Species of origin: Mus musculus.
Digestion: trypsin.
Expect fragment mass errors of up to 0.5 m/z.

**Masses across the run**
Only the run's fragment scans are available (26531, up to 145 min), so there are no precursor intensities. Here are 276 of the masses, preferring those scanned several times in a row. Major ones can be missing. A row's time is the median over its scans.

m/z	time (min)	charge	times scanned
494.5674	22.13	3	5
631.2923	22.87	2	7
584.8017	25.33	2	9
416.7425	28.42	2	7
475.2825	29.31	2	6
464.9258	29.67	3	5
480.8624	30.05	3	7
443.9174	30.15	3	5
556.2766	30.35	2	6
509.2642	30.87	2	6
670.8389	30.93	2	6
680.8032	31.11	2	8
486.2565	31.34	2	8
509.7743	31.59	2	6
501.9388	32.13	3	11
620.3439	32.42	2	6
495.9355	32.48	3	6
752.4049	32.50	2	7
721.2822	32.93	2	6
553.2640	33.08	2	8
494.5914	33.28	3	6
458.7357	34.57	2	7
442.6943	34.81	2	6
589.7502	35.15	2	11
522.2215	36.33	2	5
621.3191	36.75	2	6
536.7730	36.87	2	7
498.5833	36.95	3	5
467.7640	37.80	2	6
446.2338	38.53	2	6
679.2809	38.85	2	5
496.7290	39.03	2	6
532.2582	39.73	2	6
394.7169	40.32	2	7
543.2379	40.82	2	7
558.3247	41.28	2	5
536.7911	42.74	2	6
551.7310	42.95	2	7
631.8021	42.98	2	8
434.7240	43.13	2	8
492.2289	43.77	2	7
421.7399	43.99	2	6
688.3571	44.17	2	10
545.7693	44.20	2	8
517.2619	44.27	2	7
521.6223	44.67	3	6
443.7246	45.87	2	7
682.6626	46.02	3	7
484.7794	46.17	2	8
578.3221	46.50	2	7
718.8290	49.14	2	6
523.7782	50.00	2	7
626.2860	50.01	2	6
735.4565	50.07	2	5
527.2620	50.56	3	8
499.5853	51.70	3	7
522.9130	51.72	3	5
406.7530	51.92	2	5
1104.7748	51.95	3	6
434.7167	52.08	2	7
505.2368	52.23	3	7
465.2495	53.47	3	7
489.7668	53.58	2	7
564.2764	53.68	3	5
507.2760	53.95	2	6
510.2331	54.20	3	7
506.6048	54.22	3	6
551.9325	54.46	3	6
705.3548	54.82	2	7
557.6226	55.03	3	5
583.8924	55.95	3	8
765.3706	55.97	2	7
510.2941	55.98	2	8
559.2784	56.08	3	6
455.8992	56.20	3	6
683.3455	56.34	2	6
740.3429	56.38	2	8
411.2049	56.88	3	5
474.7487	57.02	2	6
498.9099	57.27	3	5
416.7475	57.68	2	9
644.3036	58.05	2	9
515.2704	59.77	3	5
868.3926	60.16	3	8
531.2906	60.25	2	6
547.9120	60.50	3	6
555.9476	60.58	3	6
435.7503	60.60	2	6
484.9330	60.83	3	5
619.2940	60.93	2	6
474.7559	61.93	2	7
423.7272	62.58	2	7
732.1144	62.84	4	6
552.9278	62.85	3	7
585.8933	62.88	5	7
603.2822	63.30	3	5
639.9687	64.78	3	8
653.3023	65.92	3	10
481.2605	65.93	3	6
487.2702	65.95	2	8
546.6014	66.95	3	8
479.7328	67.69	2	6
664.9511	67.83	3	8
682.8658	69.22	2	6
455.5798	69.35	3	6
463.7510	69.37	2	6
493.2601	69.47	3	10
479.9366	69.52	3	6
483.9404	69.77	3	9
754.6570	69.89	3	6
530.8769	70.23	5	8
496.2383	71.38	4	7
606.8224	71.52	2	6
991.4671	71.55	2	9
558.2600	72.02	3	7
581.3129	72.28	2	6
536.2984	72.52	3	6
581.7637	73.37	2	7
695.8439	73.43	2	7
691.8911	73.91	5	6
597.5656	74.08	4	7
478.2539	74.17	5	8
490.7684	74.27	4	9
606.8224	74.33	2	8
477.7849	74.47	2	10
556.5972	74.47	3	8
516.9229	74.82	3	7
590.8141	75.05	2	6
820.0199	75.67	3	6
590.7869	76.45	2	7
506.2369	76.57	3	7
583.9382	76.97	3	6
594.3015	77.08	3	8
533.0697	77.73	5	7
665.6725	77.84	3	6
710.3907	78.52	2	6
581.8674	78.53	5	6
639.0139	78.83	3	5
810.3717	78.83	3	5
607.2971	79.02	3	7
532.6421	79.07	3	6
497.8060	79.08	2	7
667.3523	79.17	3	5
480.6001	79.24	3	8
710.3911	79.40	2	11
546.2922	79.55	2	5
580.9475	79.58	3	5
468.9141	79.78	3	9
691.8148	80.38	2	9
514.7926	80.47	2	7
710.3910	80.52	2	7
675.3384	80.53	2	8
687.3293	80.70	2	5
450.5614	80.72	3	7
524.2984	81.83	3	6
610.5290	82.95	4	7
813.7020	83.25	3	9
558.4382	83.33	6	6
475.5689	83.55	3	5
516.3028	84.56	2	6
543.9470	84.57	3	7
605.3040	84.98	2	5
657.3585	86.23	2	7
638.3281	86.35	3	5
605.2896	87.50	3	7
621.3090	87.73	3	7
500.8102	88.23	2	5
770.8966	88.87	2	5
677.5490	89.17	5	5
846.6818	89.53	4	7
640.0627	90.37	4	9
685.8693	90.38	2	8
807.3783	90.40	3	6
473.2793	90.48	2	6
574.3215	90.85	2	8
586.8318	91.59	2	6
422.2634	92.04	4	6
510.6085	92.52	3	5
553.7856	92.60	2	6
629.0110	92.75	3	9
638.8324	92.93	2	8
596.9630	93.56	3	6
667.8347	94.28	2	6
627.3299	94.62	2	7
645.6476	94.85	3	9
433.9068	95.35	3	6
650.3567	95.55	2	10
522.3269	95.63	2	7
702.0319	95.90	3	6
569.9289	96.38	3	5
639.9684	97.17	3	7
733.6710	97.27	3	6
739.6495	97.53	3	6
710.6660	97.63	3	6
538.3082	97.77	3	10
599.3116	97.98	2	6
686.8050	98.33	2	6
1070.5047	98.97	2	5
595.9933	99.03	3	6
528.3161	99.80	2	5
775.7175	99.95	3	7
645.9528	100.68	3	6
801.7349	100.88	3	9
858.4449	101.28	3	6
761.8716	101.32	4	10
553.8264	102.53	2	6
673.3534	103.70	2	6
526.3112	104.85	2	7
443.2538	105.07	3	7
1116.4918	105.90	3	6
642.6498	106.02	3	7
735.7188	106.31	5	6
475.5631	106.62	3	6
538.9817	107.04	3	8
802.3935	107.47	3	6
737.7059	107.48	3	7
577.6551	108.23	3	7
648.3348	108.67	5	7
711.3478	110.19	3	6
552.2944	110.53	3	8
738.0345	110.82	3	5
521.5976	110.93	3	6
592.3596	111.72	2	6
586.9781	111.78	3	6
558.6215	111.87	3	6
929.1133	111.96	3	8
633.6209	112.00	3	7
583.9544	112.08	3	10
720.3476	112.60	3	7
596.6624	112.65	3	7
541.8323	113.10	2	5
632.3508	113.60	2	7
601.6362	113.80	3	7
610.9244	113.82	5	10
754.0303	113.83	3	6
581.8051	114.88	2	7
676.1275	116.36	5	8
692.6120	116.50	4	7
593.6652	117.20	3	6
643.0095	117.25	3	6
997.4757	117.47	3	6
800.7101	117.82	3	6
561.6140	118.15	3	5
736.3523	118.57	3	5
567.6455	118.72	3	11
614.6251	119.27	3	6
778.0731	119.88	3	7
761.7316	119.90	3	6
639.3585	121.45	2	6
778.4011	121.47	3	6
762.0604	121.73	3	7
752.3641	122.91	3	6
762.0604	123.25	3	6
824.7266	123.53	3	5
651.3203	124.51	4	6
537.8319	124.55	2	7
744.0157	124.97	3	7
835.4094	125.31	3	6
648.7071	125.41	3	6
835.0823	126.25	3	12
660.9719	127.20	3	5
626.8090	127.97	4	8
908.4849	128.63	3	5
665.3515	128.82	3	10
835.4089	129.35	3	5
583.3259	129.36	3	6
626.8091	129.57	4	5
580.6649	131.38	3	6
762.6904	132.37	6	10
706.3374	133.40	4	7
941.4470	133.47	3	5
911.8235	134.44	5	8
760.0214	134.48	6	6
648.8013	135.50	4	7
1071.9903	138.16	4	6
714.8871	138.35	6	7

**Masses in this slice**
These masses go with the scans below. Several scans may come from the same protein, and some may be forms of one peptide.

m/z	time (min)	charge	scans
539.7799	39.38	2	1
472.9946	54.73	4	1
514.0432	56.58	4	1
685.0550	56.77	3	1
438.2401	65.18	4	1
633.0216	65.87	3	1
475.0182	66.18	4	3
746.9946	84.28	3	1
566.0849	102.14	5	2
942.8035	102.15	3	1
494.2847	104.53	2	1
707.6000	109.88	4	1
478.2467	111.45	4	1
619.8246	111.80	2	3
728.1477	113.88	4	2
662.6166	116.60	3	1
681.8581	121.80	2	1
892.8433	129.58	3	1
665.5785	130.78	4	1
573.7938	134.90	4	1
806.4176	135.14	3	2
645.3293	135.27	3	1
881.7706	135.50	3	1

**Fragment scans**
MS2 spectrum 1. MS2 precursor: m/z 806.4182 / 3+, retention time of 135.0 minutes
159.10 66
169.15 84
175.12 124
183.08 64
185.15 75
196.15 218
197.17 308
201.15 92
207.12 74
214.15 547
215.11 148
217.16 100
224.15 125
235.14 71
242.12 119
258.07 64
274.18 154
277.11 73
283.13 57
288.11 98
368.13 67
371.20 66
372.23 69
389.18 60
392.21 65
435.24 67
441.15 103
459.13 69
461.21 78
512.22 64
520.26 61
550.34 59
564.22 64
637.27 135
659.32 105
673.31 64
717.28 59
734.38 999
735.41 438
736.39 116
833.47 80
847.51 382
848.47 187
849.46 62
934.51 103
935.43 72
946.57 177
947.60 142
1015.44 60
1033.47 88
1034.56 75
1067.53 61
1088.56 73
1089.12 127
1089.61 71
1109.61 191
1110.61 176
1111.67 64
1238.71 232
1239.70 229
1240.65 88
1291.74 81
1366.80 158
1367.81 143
Fragment matches: 175.12 y1, 274.18 y2, 550.34 y4, 637.27 y5, 734.38 y6, 847.51 y7, 946.57 y8, 1109.61 y9, 1238.71 y10, 1366.80 y11, 1088.56 y18 2+, 242.12 b2, 389.18 b3, 717.28 y6-NH3, 224.15 b2-H2O, 371.20 b3-H2O, 372.23 b3-NH3, 659.32 b6-NH3, 1033.47 b9-H2O, 833.47 b14-H2O 2+, 214.15 a2, 934.51 b16 2+ or b8-H2O, 735.41 y6 isotope, 848.47 y7 isotope, 1239.70 y10 isotope, 1367.81 y11 isotope
Top candidate: QIFSAEFEVKEYVLPSFEVR
Confidence: very strong, 99%
Protein: Complement C3 (C3, P01027)

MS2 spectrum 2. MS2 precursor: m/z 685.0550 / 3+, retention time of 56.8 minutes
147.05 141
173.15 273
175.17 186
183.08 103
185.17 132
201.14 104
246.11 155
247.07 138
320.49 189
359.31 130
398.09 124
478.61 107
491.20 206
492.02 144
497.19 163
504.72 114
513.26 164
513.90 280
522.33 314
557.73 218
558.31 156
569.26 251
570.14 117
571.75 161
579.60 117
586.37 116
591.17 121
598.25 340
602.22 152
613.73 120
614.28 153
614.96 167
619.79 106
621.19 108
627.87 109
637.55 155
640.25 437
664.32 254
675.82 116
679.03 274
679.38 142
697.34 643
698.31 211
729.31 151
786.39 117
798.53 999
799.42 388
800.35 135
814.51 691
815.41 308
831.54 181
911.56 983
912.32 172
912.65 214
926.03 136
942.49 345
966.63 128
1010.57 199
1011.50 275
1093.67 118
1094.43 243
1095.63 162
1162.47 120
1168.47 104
Fragment matches: 175.17 y1, 569.26 y5, 640.25 y6, 697.34 y7, 798.53 y8, 911.56 y9, 1010.57 y10, 598.25 b5, 814.51 b7, 942.49 b8, 522.33 b9 2+, 571.75 b10 2+, 786.39 b15 2+ or a7, 570.14 y5 isotope, 698.31 y7 isotope, 799.42 y8 isotope, 815.41 b7 isotope
Top candidate: RQVLTSEKTVLTGASGHLR
Confidence: very strong, 99%
Protein: Complement C3 (C3, P01027)

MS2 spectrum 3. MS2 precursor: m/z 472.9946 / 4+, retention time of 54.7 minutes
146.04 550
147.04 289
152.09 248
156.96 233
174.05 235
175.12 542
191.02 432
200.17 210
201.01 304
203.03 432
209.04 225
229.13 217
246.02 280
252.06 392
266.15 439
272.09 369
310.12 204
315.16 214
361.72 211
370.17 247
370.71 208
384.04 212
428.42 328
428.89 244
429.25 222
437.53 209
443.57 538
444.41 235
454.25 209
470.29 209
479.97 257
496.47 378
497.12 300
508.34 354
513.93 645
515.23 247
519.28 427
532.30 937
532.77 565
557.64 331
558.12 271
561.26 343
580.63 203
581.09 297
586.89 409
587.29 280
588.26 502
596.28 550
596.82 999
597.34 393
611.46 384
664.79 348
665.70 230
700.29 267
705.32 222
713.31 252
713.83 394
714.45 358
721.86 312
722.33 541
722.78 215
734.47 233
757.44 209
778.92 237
Fragment matches: 175.12 y1, 272.09 y2, 428.42 y3, 515.23 y4, 497.12 y8 2+, 532.30 y9 2+, 596.82 y10 2+, 664.79 y11 2+, 721.86 y12 2+, 778.92 y13 2+, 586.89 y15 3+, 561.26 b5, 191.02 a2
Top candidate: MSDLNHQAHNLLSRPR
Confidence: very strong, 99%
Protein: Lysosomal alpha-mannosidase (Man2b1, O09159)

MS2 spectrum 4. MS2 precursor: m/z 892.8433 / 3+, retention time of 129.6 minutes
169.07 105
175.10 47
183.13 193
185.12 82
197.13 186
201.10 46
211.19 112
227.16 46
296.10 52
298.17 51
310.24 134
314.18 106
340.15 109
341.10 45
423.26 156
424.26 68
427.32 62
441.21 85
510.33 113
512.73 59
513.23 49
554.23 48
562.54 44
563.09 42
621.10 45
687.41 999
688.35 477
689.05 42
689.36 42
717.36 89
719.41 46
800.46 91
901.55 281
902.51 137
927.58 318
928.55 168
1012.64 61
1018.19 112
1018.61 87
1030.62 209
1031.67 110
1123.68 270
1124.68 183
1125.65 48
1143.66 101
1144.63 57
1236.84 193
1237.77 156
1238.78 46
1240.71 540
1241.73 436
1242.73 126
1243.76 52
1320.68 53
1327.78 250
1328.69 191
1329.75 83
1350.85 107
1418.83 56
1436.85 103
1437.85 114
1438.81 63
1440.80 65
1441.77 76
Fragment matches: 175.10 y1, 687.41 y7, 800.46 y8, 901.55 y9, 1030.62 y10, 1143.66 y11, 1240.71 y12, 621.10 y12 2+, 1327.78 y13, 1440.80 y14, 717.36 b7, 927.58 b9, 1123.68 b11, 562.54 b11 2+, 1236.84 b12, 1436.85 b14, 1012.64 y10-H2O, 211.19 b2-NH3, 1418.83 b14-H2O, 688.35 y7 isotope, 902.51 y9 isotope, 928.55 b9 isotope, 1031.67 y10 isotope, 1124.68 b11 isotope, 1144.63 y11 isotope, 1237.77 b12 isotope, 1241.73 y12 isotope, 1328.69 y13 isotope, 1437.85 b14 isotope
Top candidate: VKGTTTEPIPVIISPLETIPASLGSR
Confidence: very strong, 99%
Protein: Interleukin-1 receptor type 2 (Il1r2, P27931)

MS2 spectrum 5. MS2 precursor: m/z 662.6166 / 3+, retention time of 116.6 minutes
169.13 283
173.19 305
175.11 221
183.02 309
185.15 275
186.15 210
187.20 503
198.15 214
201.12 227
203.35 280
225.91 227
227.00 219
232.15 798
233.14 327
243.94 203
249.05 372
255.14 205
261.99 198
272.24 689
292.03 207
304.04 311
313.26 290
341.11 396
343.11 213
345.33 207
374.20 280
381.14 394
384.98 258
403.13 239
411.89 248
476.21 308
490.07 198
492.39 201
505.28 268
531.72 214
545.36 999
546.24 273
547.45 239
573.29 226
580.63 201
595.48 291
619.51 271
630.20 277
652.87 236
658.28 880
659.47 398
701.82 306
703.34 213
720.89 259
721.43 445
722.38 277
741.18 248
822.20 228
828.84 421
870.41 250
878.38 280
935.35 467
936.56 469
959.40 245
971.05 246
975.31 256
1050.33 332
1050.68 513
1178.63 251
Fragment matches: 175.11 y1, 272.24 y2, 545.36 y4, 658.28 y5, 878.38 y7, 935.35 y8, 1050.68 y9, 1178.63 y10, 173.19 b2, 304.04 b3, 936.56 b8, 721.43 b13 2+, 255.14 y2-NH3, 546.24 y4 isotope, 659.47 y5 isotope
Top candidate: GDMMC[+57.0215]VNQN[+0.9840]GGYLC[+57.0215]IPR
Confidence: weak, 40%
Protein: Fibulin-5 (Fbln5, Q9WVH9), if the peptide is right

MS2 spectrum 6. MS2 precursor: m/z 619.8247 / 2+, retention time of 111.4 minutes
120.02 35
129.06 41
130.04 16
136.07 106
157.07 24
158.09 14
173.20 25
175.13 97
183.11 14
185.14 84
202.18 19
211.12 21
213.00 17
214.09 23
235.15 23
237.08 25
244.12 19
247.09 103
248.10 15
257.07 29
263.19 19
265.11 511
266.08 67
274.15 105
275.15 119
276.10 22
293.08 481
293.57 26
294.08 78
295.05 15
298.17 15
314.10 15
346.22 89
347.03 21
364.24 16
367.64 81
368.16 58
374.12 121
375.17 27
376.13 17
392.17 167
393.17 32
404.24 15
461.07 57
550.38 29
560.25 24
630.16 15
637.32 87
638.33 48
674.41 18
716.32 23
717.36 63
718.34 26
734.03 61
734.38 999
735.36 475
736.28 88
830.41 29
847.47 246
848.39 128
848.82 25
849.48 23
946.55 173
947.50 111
Relative to scan 1, the neutral mass is about 1178.60 Da lighter. Recurring here: scan 1's y1, y2, y4, y5, y6, y7 and y8.
Fragment matches: 175.13 y1, 274.15 y2, 550.38 y4, 637.32 y5, 734.38 y6, 367.64 y6 2+, 847.47 y7, 946.55 y8, 293.08 b2, 392.17 b3, 157.07 y1-H2O, 257.07 y2-NH3, 716.32 y6-H2O, 717.36 y6-NH3, 830.41 y7-NH3, 275.15 b2-H2O, 374.12 b3-H2O, 265.11 a2, 120.02 F immonium, 136.07 Y immonium, 393.17 b3 isotope, 638.33 y5 isotope, 718.34 y6-NH3 isotope, 735.36 y6 isotope, 848.39 y7 isotope, 947.50 y8 isotope
Top candidate: EYVLPSFEVR
Confidence: very strong, 99%
Protein: Complement C3 (C3, P01027)

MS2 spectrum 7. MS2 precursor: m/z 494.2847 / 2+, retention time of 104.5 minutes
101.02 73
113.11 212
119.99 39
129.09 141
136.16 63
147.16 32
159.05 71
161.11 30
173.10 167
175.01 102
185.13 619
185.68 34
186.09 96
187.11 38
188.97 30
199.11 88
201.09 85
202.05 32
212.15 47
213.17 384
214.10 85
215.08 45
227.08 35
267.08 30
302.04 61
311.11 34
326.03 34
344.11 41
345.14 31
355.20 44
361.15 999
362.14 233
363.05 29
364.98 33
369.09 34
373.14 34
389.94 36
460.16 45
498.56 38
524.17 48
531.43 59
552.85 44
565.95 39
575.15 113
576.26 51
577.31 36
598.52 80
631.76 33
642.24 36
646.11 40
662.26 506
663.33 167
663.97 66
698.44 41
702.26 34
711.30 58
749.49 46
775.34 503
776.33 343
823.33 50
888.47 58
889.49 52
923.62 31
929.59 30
Fragment matches: 175.01 y1, 361.15 y2, 575.15 y4, 662.26 y5, 775.34 y6, 888.47 y7, 213.17 b2, 344.11 y2-NH3, 185.13 a2, 159.05 W immonium, 362.14 y2 isotope, 576.26 y4 isotope, 663.33 y5 isotope
Top candidate: VLISVDWR
Confidence: very strong, 99%
Protein: Multimerin-2 (Mmrn2, A6H6E2)

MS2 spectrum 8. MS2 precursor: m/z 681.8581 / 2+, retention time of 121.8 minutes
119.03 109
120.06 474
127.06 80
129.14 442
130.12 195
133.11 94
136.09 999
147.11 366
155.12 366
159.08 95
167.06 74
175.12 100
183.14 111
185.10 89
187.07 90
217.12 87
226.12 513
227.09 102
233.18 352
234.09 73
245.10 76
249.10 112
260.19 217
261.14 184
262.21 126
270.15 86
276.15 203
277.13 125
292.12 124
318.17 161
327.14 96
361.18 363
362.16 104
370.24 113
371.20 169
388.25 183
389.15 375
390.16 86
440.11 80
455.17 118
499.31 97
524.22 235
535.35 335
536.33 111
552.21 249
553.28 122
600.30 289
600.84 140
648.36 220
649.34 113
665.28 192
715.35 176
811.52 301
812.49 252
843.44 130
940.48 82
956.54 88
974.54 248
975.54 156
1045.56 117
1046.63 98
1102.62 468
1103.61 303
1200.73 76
Fragment matches: 147.11 y1, 260.19 y2, 388.25 y3, 535.35 y4, 648.36 y5, 811.52 y6, 974.54 y7, 1045.56 y8, 1102.62 y9, 600.30 y10 2+, 261.14 b2, 318.17 b3, 389.15 b4, 552.21 b5, 715.35 b6, 129.14 y1-H2O, 370.24 y3-H2O, 956.54 y7-H2O, 233.18 a2, 361.18 a4, 524.22 a5, 371.20 b4-H2O or y3-NH3, 120.06 F immonium, 390.16 b4 isotope, 536.33 y4 isotope, 553.28 b5 isotope, 649.34 y5 isotope, 1046.63 y8 isotope
Top candidate: YPGAYYIFQIK
Confidence: very strong, 99%
Protein: Fibulin-5 (Fbln5, Q9WVH9)

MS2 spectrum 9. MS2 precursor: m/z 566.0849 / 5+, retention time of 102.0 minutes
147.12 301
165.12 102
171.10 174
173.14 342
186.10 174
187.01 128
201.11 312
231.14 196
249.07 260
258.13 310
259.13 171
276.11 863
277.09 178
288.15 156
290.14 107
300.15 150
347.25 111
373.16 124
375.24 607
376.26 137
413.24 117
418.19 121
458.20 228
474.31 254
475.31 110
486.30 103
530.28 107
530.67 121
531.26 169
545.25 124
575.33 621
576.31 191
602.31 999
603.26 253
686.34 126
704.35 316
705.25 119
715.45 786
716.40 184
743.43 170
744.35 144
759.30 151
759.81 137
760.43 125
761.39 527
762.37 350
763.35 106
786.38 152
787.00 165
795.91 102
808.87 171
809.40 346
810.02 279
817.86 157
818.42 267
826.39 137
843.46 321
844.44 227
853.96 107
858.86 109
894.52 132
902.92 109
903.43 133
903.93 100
Fragment matches: 147.12 y1, 276.11 y2, 375.24 y3, 474.31 y4, 575.33 y5, 704.35 y6, 761.39 y7, 817.86 b14 2+, 903.43 b16 2+, 602.31 b16 3+, 258.13 y2-H2O, 686.34 y6-H2O, 743.43 y7-H2O, 373.16 b3-H2O, 249.07 a2, 376.26 y3 isotope, 475.31 y4 isotope, 576.31 y5 isotope, 705.25 y6 isotope
Top candidate: EFNSDKEGHKYVTVVANFGETVVEK
Confidence: strong, 90%
Protein: Complement C3 (C3, P01027)

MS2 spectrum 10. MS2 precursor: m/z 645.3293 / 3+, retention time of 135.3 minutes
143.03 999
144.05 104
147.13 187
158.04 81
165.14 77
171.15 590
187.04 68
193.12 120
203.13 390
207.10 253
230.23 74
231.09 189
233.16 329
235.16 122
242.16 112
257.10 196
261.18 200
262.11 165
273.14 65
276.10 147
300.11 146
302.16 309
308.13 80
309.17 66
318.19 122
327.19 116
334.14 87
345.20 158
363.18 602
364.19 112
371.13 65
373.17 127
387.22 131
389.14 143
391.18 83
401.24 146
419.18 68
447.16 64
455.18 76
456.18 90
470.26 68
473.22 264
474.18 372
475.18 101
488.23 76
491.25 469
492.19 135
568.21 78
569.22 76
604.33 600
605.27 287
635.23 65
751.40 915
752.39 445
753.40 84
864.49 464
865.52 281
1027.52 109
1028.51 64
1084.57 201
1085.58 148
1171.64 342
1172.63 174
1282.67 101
Fragment matches: 147.13 y1, 262.11 y2, 363.18 y3, 491.25 y4, 604.33 y5, 751.40 y6, 864.49 y7, 1027.52 y8, 1084.57 y9, 1171.64 y10, 171.15 b2, 302.16 b3, 401.24 b4, 488.23 b5, 635.23 b6, 318.19 b6 2+, 345.20 y3-H2O, 473.22 y4-H2O, 474.18 y4-NH3, 1282.67 y11-NH3, 470.26 b5-H2O, 143.03 a2, 364.19 y3 isotope, 475.18 y4-NH3 isotope, 492.19 y4 isotope, 605.27 y5 isotope, 752.39 y6 isotope, 865.52 y7 isotope, 1028.51 y8 isotope, 1085.58 y9 isotope, 1172.63 y10 isotope
Top candidate: AVMVSFQSGYLFIQTDK
Confidence: very strong, 99%
Protein: Complement C3 (C3, P01027)

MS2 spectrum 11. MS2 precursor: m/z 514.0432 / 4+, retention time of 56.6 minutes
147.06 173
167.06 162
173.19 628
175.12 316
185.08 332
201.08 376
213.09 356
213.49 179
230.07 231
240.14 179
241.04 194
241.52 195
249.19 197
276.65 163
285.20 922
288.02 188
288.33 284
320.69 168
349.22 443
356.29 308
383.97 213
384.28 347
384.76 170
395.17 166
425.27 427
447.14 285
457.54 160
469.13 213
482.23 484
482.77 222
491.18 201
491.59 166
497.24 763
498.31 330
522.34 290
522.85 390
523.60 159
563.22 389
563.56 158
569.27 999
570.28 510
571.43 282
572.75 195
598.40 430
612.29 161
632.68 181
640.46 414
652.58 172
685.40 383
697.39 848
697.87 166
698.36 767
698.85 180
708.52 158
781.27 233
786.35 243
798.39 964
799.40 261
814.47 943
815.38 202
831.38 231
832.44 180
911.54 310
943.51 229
The same neutral mass as scan 2, at another charge and at about the same time. Recurring here: scan 2's b7, b9 2+, y1, y5, y6, y7, y8 and y9.
Fragment matches: 175.12 y1, 288.33 y2, 425.27 y3, 482.23 y4, 569.27 y5, 640.46 y6, 320.69 y6 2+, 697.39 y7, 798.39 y8, 911.54 y9, 285.20 b2, 384.28 b3, 497.24 b4, 249.19 b4 2+, 598.40 b5, 685.40 b6, 814.47 b7, 522.34 b9 2+, 356.29 a3, 498.31 b4 isotope, 799.40 y8 isotope, 815.38 b7 isotope
Top candidate: RQVLTSEKTVLTGASGHLR
Confidence: very strong, 99%
Protein: Complement C3 (C3, P01027)

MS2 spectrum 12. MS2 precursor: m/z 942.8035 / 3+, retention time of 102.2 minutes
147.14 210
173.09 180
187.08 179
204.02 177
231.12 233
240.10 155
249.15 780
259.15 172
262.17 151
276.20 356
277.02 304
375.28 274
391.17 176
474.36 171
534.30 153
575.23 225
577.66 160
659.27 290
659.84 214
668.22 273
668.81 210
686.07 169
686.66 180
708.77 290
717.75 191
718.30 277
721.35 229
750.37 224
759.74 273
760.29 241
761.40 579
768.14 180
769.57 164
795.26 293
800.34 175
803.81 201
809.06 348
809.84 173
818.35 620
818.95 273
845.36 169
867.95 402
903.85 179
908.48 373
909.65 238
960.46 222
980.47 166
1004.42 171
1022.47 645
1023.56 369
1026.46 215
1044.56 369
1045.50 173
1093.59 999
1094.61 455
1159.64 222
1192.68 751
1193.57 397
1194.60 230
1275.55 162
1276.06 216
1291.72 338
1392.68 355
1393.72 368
Same neutral mass as scan 9, in a different charge state and at about the same time. Recurring here: that scan's y1, y2, y3, y4 and y7.
Fragment matches: 147.14 y1, 276.20 y2, 375.28 y3, 474.36 y4, 761.40 y7, 908.48 y8, 1022.47 y9, 1093.59 y10, 1192.68 y11, 1291.72 y12, 1392.68 y13, 391.17 b3, 721.35 b6, 1044.56 b9, 718.30 b12 2+, 818.95 y15-H2O 2+, 1026.46 b9-H2O, 809.06 b14-H2O 2+, 249.15 a2, 259.15 b2-H2O or y2-NH3, 575.23 b5-H2O or y5, 708.77 b12-H2O 2+ or b19 3+, 818.35 b14 2+ or b22 3+, 960.46 y17 2+ or b17 2+, 1276.06 b23 2+ or y23 2+, 909.65 y8 isotope, 1023.56 y9 isotope, 1045.50 b9 isotope, 1094.61 y10 isotope, 1193.57 y11 isotope, 1393.72 y13 isotope
Top candidate: EFNSDKEGHKYVTVVANFGETVVEK
Confidence: very strong, 99%
Protein: Complement C3 (C3, P01027)

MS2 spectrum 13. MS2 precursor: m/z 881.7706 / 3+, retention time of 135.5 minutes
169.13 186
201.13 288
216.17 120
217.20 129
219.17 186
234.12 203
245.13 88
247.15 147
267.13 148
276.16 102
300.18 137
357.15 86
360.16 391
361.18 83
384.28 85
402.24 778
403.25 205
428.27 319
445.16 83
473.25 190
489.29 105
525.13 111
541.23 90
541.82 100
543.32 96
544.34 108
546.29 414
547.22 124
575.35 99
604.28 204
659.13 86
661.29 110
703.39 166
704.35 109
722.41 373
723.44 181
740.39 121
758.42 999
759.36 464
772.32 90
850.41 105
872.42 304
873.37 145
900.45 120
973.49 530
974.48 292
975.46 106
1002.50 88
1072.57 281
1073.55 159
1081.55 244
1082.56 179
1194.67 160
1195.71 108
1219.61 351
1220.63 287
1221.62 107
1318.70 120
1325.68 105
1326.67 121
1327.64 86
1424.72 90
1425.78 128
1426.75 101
Fragment matches: 234.12 y2, 402.24 y4, 489.29 y5, 245.13 y5 2+, 546.29 y6, 661.29 y7, 758.42 y8, 872.42 y9, 973.49 y10, 1072.57 y11, 1219.61 y12, 1318.70 y13, 722.41 b6, 1081.55 b9, 541.23 b9 2+, 1194.67 b10, 1325.68 b11, 1424.72 b12, 216.17 y2-H2O, 384.28 y4-H2O, 740.39 y8-H2O, 267.13 a2, 403.25 y4 isotope, 547.22 y6 isotope, 723.44 b6 isotope, 759.36 y8 isotope, 873.37 y9 isotope, 974.48 y10 isotope, 1073.55 y11 isotope, 1082.56 b9 isotope, 1195.71 b10 isotope, 1220.63 y12 isotope
Top candidate: FFKPAMPFDLMVFVTNPDGSPASK
Confidence: very strong, 99%
Protein: Complement C3 (C3, P01027)

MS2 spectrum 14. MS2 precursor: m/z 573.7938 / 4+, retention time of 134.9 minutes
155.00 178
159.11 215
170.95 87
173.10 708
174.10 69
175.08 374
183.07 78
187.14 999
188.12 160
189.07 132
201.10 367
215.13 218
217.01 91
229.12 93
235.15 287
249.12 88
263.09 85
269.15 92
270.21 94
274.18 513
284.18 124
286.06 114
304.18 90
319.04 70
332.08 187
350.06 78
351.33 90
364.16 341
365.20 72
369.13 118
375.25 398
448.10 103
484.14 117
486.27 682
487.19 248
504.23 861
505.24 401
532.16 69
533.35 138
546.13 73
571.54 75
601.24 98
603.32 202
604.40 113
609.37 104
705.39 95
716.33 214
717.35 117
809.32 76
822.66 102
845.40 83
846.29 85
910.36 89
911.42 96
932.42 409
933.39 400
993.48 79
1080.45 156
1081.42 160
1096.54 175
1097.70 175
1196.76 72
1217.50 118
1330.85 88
Fragment matches: 175.08 y1, 304.18 y2, 375.25 y3, 504.23 y4, 603.32 y5, 993.48 y9, 1080.45 y10, 1217.50 y11, 609.37 y11 2+, 822.66 y15 2+, 201.10 b2, 364.16 b3, 845.40 b16 2+, 286.06 y2-H2O, 716.33 y6-H2O, 183.07 b2-H2O, 173.10 a2, 365.20 b3 isotope
Top candidate: SLYVSVTVILHSGSDMVEAER
Confidence: very strong, 99%
Protein: Complement C3 (C3, P01027)

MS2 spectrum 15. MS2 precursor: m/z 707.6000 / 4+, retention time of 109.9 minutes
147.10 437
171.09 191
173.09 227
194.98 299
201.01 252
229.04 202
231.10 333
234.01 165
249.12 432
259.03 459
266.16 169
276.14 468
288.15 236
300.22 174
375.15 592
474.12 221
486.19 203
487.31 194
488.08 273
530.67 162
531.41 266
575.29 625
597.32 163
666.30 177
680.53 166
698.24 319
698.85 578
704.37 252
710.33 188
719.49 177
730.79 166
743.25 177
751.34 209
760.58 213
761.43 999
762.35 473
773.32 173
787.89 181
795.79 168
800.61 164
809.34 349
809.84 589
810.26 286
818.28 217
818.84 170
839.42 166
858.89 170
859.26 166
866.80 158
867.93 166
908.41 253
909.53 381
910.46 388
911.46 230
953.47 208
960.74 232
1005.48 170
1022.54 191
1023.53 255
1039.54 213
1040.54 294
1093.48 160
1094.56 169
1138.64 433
Relative to scan 12, the neutral mass is about 0.98 Da heavier. Shared peaks include scan 12's y1, y2, y3, y7, y9 and y10.
Fragment matches: 147.10 y1, 276.14 y2, 375.15 y3, 575.29 y5, 288.15 y5 2+, 704.37 y6, 761.43 y7, 1022.54 y9, 1093.48 y10, 867.93 b15 2+, 1005.48 y9-NH3, 809.34 b14-H2O 2+, 858.89 b15-H2O 2+, 249.12 a2, 908.41 y8 or b8, 960.74 y17 2+ or b17 2+, 762.35 y7 isotope
Top candidate: EFN[+0.9840]SDKEGHKYVTVVANFGETVVEK
Confidence: weak, 55%
Alternative assignments: EFNSDKEGHKYVTVVAN[+0.9840]FGETVVEK (very weak, 25%)
Positional isomers that this scan does not fully resolve.
Protein: Complement C3 (C3, P01027), if the peptide is right

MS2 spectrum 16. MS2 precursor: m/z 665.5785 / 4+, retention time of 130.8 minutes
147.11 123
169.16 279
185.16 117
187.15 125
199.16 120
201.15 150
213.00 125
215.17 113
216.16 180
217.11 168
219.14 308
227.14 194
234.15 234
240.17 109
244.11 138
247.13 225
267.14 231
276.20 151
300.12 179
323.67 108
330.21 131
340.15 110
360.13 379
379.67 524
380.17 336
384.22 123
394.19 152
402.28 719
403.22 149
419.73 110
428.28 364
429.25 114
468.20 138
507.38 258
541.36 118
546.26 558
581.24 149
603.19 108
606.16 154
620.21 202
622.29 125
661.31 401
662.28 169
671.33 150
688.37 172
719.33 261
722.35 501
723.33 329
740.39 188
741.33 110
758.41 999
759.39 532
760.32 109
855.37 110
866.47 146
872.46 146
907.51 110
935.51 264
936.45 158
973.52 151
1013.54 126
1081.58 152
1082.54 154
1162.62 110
Compared with scan 13, the neutral mass is about 15.99 Da heavier. The peaks in common include that scan's b9 2+, y2, y4, y6, y7, y8, y9 and y10.
Fragment matches: 147.11 y1, 234.15 y2, 402.28 y4, 546.26 y6, 661.31 y7, 758.41 y8, 379.67 y8 2+, 872.46 y9, 973.52 y10, 722.35 b6, 1081.58 b9, 541.36 b9 2+, 671.33 b11 2+, 216.16 y2-H2O, 384.22 y4-H2O, 740.39 y8-H2O, 855.37 y9-NH3, 267.14 a2, 403.22 y4 isotope, 662.28 y7 isotope, 759.39 y8 isotope
Top candidate: FFKPAMPFDLM[+15.9949]VFVTNPDGSPASK
Confidence: strong, 90%
Protein: Complement C3 (C3, P01027)

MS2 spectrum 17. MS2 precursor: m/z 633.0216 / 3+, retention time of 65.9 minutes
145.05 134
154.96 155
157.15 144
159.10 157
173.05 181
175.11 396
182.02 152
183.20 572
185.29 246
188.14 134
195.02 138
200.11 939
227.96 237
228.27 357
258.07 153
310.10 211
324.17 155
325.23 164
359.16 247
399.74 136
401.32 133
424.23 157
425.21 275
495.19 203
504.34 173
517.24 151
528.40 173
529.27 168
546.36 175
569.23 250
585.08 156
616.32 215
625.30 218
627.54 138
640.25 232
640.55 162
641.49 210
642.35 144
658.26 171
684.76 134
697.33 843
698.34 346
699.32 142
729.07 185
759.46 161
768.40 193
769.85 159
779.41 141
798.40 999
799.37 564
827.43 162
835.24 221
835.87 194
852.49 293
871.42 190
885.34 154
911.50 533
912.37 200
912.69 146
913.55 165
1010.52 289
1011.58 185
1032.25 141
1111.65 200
Relative to scan 2, this peptide measures about 156.10 Da lighter. Shared peaks include scan 2's y1, y5, y7, y8, y9 and y10. Moved by the same mass: that scan's b7 to 658.26 (b6 here).
Fragment matches: 175.11 y1, 425.21 y3, 569.23 y5, 697.33 y7, 798.40 y8, 399.74 y8 2+, 911.50 y9, 1010.52 y10, 1111.65 y11, 684.76 y13 2+, 779.41 y15 2+, 228.27 b2, 658.26 b6, 324.17 b3-NH3, 424.23 b4-H2O, 768.40 b7-H2O, 200.11 a2, 640.25 y6 or b6-H2O, 698.34 y7 isotope, 799.37 y8 isotope, 912.37 y9 isotope, 1011.58 y10 isotope
Top candidate: QVLTSEKTVLTGASGHLR
Confidence: very strong, 99%
Protein: Complement C3 (C3, P01027)

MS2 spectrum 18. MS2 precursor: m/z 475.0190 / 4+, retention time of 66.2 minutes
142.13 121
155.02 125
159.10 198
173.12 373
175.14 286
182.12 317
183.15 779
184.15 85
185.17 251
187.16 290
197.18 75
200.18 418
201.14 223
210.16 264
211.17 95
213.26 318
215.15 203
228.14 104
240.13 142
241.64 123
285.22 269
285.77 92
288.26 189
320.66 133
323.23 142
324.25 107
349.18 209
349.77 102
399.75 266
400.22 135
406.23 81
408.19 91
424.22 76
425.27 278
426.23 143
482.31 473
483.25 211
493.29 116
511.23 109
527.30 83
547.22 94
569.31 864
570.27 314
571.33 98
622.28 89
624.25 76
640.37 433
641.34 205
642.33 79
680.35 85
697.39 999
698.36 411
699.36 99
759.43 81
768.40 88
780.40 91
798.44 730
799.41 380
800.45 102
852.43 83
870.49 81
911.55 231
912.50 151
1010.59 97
Same neutral mass as scan 17, at another charge and at about the same time. The peaks in common include scan 17's y1, y3, y5, y7, y8, y8 2+, y9 and y10.
Fragment matches: 175.14 y1, 288.26 y2, 425.27 y3, 213.26 y3 2+, 482.31 y4, 241.64 y4 2+, 569.31 y5, 285.22 y5 2+, 640.37 y6, 697.39 y7, 349.18 y7 2+, 798.44 y8, 399.75 y8 2+, 911.55 y9, 1010.59 y10, 228.14 b2, 680.35 y7-NH3, 780.40 y8-H2O, 210.16 b2-H2O, 323.23 b3-H2O, 424.22 b4-H2O, 768.40 b7-H2O, 870.49 b8-NH3, 200.18 a2, 570.27 y5 isotope, 698.36 y7 isotope, 799.41 y8 isotope, 912.50 y9 isotope
Top candidate: QVLTSEKTVLTGASGHLR
Confidence: very strong, 99%
Protein: Complement C3 (C3, P01027)

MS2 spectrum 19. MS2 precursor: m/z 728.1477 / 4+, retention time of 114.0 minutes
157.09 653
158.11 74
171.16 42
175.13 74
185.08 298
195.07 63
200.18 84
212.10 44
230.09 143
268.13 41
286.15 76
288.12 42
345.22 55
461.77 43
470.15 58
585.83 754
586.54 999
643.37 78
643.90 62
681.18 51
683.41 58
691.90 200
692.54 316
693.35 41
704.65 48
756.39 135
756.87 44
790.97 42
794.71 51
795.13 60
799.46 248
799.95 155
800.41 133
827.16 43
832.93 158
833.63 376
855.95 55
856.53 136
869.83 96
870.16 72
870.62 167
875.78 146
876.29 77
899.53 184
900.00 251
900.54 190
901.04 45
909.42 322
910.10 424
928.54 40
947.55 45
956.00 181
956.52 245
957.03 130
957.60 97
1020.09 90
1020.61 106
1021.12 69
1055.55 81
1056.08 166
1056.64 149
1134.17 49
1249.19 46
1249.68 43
Fragment matches: 175.13 y1, 585.83 y10 2+, 643.37 y11 2+, 691.90 y12 2+, 855.95 y15 2+, 899.53 y16 2+, 956.52 y17 2+, 1020.09 y18 2+, 1055.55 y19 2+, 832.93 y23 3+, 875.78 y24 3+, 909.42 y25 3+, 185.08 b2, 286.15 b3, 870.62 b17 2+, 268.13 b3-H2O, 157.09 a2 or y1-H2O, 799.46 y7 or y14 2+
Top candidate: ALTQDDGVAKLSINTPN[+0.9840]SRQPLTITVR
Confidence: strong, 90%
Alternative assignments: ALTQDDGVAKLSINTPNSRQ[+0.9840]PLTITVR (very weak, 5%)
Positional isomers that this scan does not fully resolve.
Protein: Complement C3 (C3, P01027)

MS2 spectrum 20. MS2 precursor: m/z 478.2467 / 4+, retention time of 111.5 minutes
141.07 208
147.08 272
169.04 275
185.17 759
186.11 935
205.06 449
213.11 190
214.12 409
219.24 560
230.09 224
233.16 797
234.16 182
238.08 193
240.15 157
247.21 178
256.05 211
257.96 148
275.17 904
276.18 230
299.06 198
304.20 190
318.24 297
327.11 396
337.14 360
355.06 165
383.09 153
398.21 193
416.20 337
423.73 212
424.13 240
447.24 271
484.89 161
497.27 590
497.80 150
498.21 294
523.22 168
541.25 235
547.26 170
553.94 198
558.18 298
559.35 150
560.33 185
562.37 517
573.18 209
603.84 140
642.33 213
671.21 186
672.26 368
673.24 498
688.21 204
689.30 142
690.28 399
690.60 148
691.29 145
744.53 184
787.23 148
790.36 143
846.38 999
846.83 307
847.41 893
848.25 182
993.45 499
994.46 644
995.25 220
Fragment matches: 147.08 y1, 275.17 y2, 447.24 y4, 562.37 y5, 690.28 y6, 846.38 y8, 423.73 y8 2+, 993.45 y9, 497.27 y9 2+, 553.94 y10 2+, 214.12 b2, 558.18 b6, 688.21 b7-NH3, 186.11 a2
Top candidate: NVDGTAFVIFGVQDGDKK
Confidence: very strong, 99%
Protein: Complement C3 (C3, P01027)

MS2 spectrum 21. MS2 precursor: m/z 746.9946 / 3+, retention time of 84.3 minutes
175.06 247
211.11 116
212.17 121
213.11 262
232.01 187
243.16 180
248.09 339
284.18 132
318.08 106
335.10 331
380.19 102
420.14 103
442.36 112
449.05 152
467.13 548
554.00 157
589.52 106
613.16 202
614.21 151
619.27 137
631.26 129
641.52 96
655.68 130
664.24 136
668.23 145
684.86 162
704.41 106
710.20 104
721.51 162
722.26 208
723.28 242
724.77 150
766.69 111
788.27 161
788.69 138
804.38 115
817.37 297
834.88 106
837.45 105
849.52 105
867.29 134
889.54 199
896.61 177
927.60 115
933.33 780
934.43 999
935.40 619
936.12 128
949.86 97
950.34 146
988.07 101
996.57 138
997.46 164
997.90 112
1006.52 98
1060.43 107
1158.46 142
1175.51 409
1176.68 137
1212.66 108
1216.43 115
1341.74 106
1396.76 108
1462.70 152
Fragment matches: 175.06 y1, 335.10 y2, 722.26 y5, 933.33 y7, 467.13 y7 2+, 1175.51 y10, 1462.70 y13, 996.57 y18 2+, 248.09 b2, 896.61 b17 2+, 318.08 y2-NH3, 1158.46 y10-NH3, 1176.68 y10 isotope
Top candidate: SC[+57.0215]PPSTFSSIGGQPNC[+57.0215]NIC[+57.0215]R
Confidence: strong, 90%
Protein: Tumor necrosis factor receptor superfamily member 9 (Tnfrsf9, P20334)

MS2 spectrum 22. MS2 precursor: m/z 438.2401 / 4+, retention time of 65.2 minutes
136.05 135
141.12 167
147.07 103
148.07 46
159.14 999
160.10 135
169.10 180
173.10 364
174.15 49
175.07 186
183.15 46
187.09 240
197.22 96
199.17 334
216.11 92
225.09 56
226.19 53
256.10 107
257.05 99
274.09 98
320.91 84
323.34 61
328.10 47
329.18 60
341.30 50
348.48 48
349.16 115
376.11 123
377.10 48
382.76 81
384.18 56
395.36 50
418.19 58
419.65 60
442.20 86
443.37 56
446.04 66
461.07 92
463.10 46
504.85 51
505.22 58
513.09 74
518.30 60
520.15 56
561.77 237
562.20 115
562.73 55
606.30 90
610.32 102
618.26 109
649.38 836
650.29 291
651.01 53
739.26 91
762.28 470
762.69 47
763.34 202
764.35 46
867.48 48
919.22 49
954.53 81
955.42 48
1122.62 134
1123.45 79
Fragment matches: 147.07 y1, 349.16 y3, 175.07 y3 2+, 463.10 y4, 610.32 y5, 739.26 y6, 867.48 y7, 954.53 y8, 561.77 y10 2+, 618.26 y11 2+, 187.09 b2, 274.09 b3, 442.20 b9 2+, 169.10 b2-H2O, 256.10 b3-H2O, 159.14 a2, 1122.62 y10 or b11-H2O, 955.42 y8 isotope
Top candidate: SVSIKIPASKEFNSDK
Confidence: very strong, 99%
Protein: Complement C3 (C3, P01027)

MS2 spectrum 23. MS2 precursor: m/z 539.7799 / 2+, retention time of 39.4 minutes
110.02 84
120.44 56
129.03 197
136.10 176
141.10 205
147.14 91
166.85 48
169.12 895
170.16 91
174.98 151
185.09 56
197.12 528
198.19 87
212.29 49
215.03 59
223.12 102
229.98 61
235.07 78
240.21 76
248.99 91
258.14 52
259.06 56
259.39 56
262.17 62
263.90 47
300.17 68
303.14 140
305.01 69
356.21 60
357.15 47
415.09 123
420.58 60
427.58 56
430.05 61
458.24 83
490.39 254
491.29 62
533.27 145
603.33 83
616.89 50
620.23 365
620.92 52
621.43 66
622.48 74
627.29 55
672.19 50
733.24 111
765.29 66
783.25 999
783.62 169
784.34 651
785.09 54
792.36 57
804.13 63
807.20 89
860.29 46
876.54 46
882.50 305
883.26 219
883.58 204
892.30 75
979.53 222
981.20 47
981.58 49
Fragment matches: 174.98 y1, 303.14 y2, 533.27 y4, 620.23 y5, 783.25 y6, 882.50 y7, 979.53 y8, 490.39 y8 2+, 197.12 b2, 415.09 y3-NH3, 603.33 y5-NH3, 765.29 y6-H2O, 169.12 a2, 136.10 Y immonium
Top candidate: VPVYSTEQR
Confidence: very strong, 99%
Protein: Multimerin-2 (Mmrn2, A6H6E2)

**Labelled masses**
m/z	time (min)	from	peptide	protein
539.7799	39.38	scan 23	VPVYSTEQR	Mmrn2
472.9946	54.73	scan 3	MSDLNHQAHNLLSRPR	Man2b1
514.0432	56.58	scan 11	RQVLTSEKTVLTGASGHLR	C3
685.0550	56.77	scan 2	RQVLTSEKTVLTGASGHLR	C3
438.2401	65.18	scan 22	SVSIKIPASKEFNSDK	C3
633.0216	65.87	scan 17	QVLTSEKTVLTGASGHLR	C3
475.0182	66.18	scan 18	QVLTSEKTVLTGASGHLR	C3
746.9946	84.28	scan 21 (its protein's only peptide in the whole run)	SC[+57.0215]PPSTFSSIGGQPNC[+57.0215]NIC[+57.0215]R	Tnfrsf9 (rests on one peptide)
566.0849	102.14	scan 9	EFNSDKEGHKYVTVVANFGETVVEK	C3
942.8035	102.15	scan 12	EFNSDKEGHKYVTVVANFGETVVEK	C3
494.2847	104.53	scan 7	VLISVDWR	Mmrn2
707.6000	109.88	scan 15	EFN[+0.9840]SDKEGHKYVTVVANFGETVVEK (uncertain)	C3, if the peptide is right
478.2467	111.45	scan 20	NVDGTAFVIFGVQDGDKK	C3
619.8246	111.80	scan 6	EYVLPSFEVR	C3
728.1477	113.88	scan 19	ALTQDDGVAKLSINTPN[+0.9840]SRQPLTITVR (site uncertain)	C3
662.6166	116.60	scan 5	GDMMC[+57.0215]VNQN[+0.9840]GGYLC[+57.0215]IPR (only a guess)	Fbln5, if the peptide is right
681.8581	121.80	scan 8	YPGAYYIFQIK	Fbln5
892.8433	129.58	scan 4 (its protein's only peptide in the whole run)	VKGTTTEPIPVIISPLETIPASLGSR	Il1r2 (rests on one peptide)
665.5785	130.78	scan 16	FFKPAMPFDLM[+15.9949]VFVTNPDGSPASK	C3
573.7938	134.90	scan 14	SLYVSVTVILHSGSDMVEAER	C3
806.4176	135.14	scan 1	QIFSAEFEVKEYVLPSFEVR	C3
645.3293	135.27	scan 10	AVMVSFQSGYLFIQTDK	C3
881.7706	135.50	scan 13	FFKPAMPFDLMVFVTNPDGSPASK	C3

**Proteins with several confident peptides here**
- Scans 1, 2, 6, 9, 10, 11, 12, 13, 14, 16, 17, 18, 19, 20 and 22: 11 peptides of Complement C3 (C3, P01027). These scans cover residues 67-137, 217-236, 265-282, 324-344, 364-387 and 399-425 of its 1663 residues. Scan 15 may belong here too.
- Scans 7 and 23: 2 peptides of Multimerin-2 (Mmrn2, A6H6E2). These scans cover residues 113-120 and 889-897 of its 943 residues.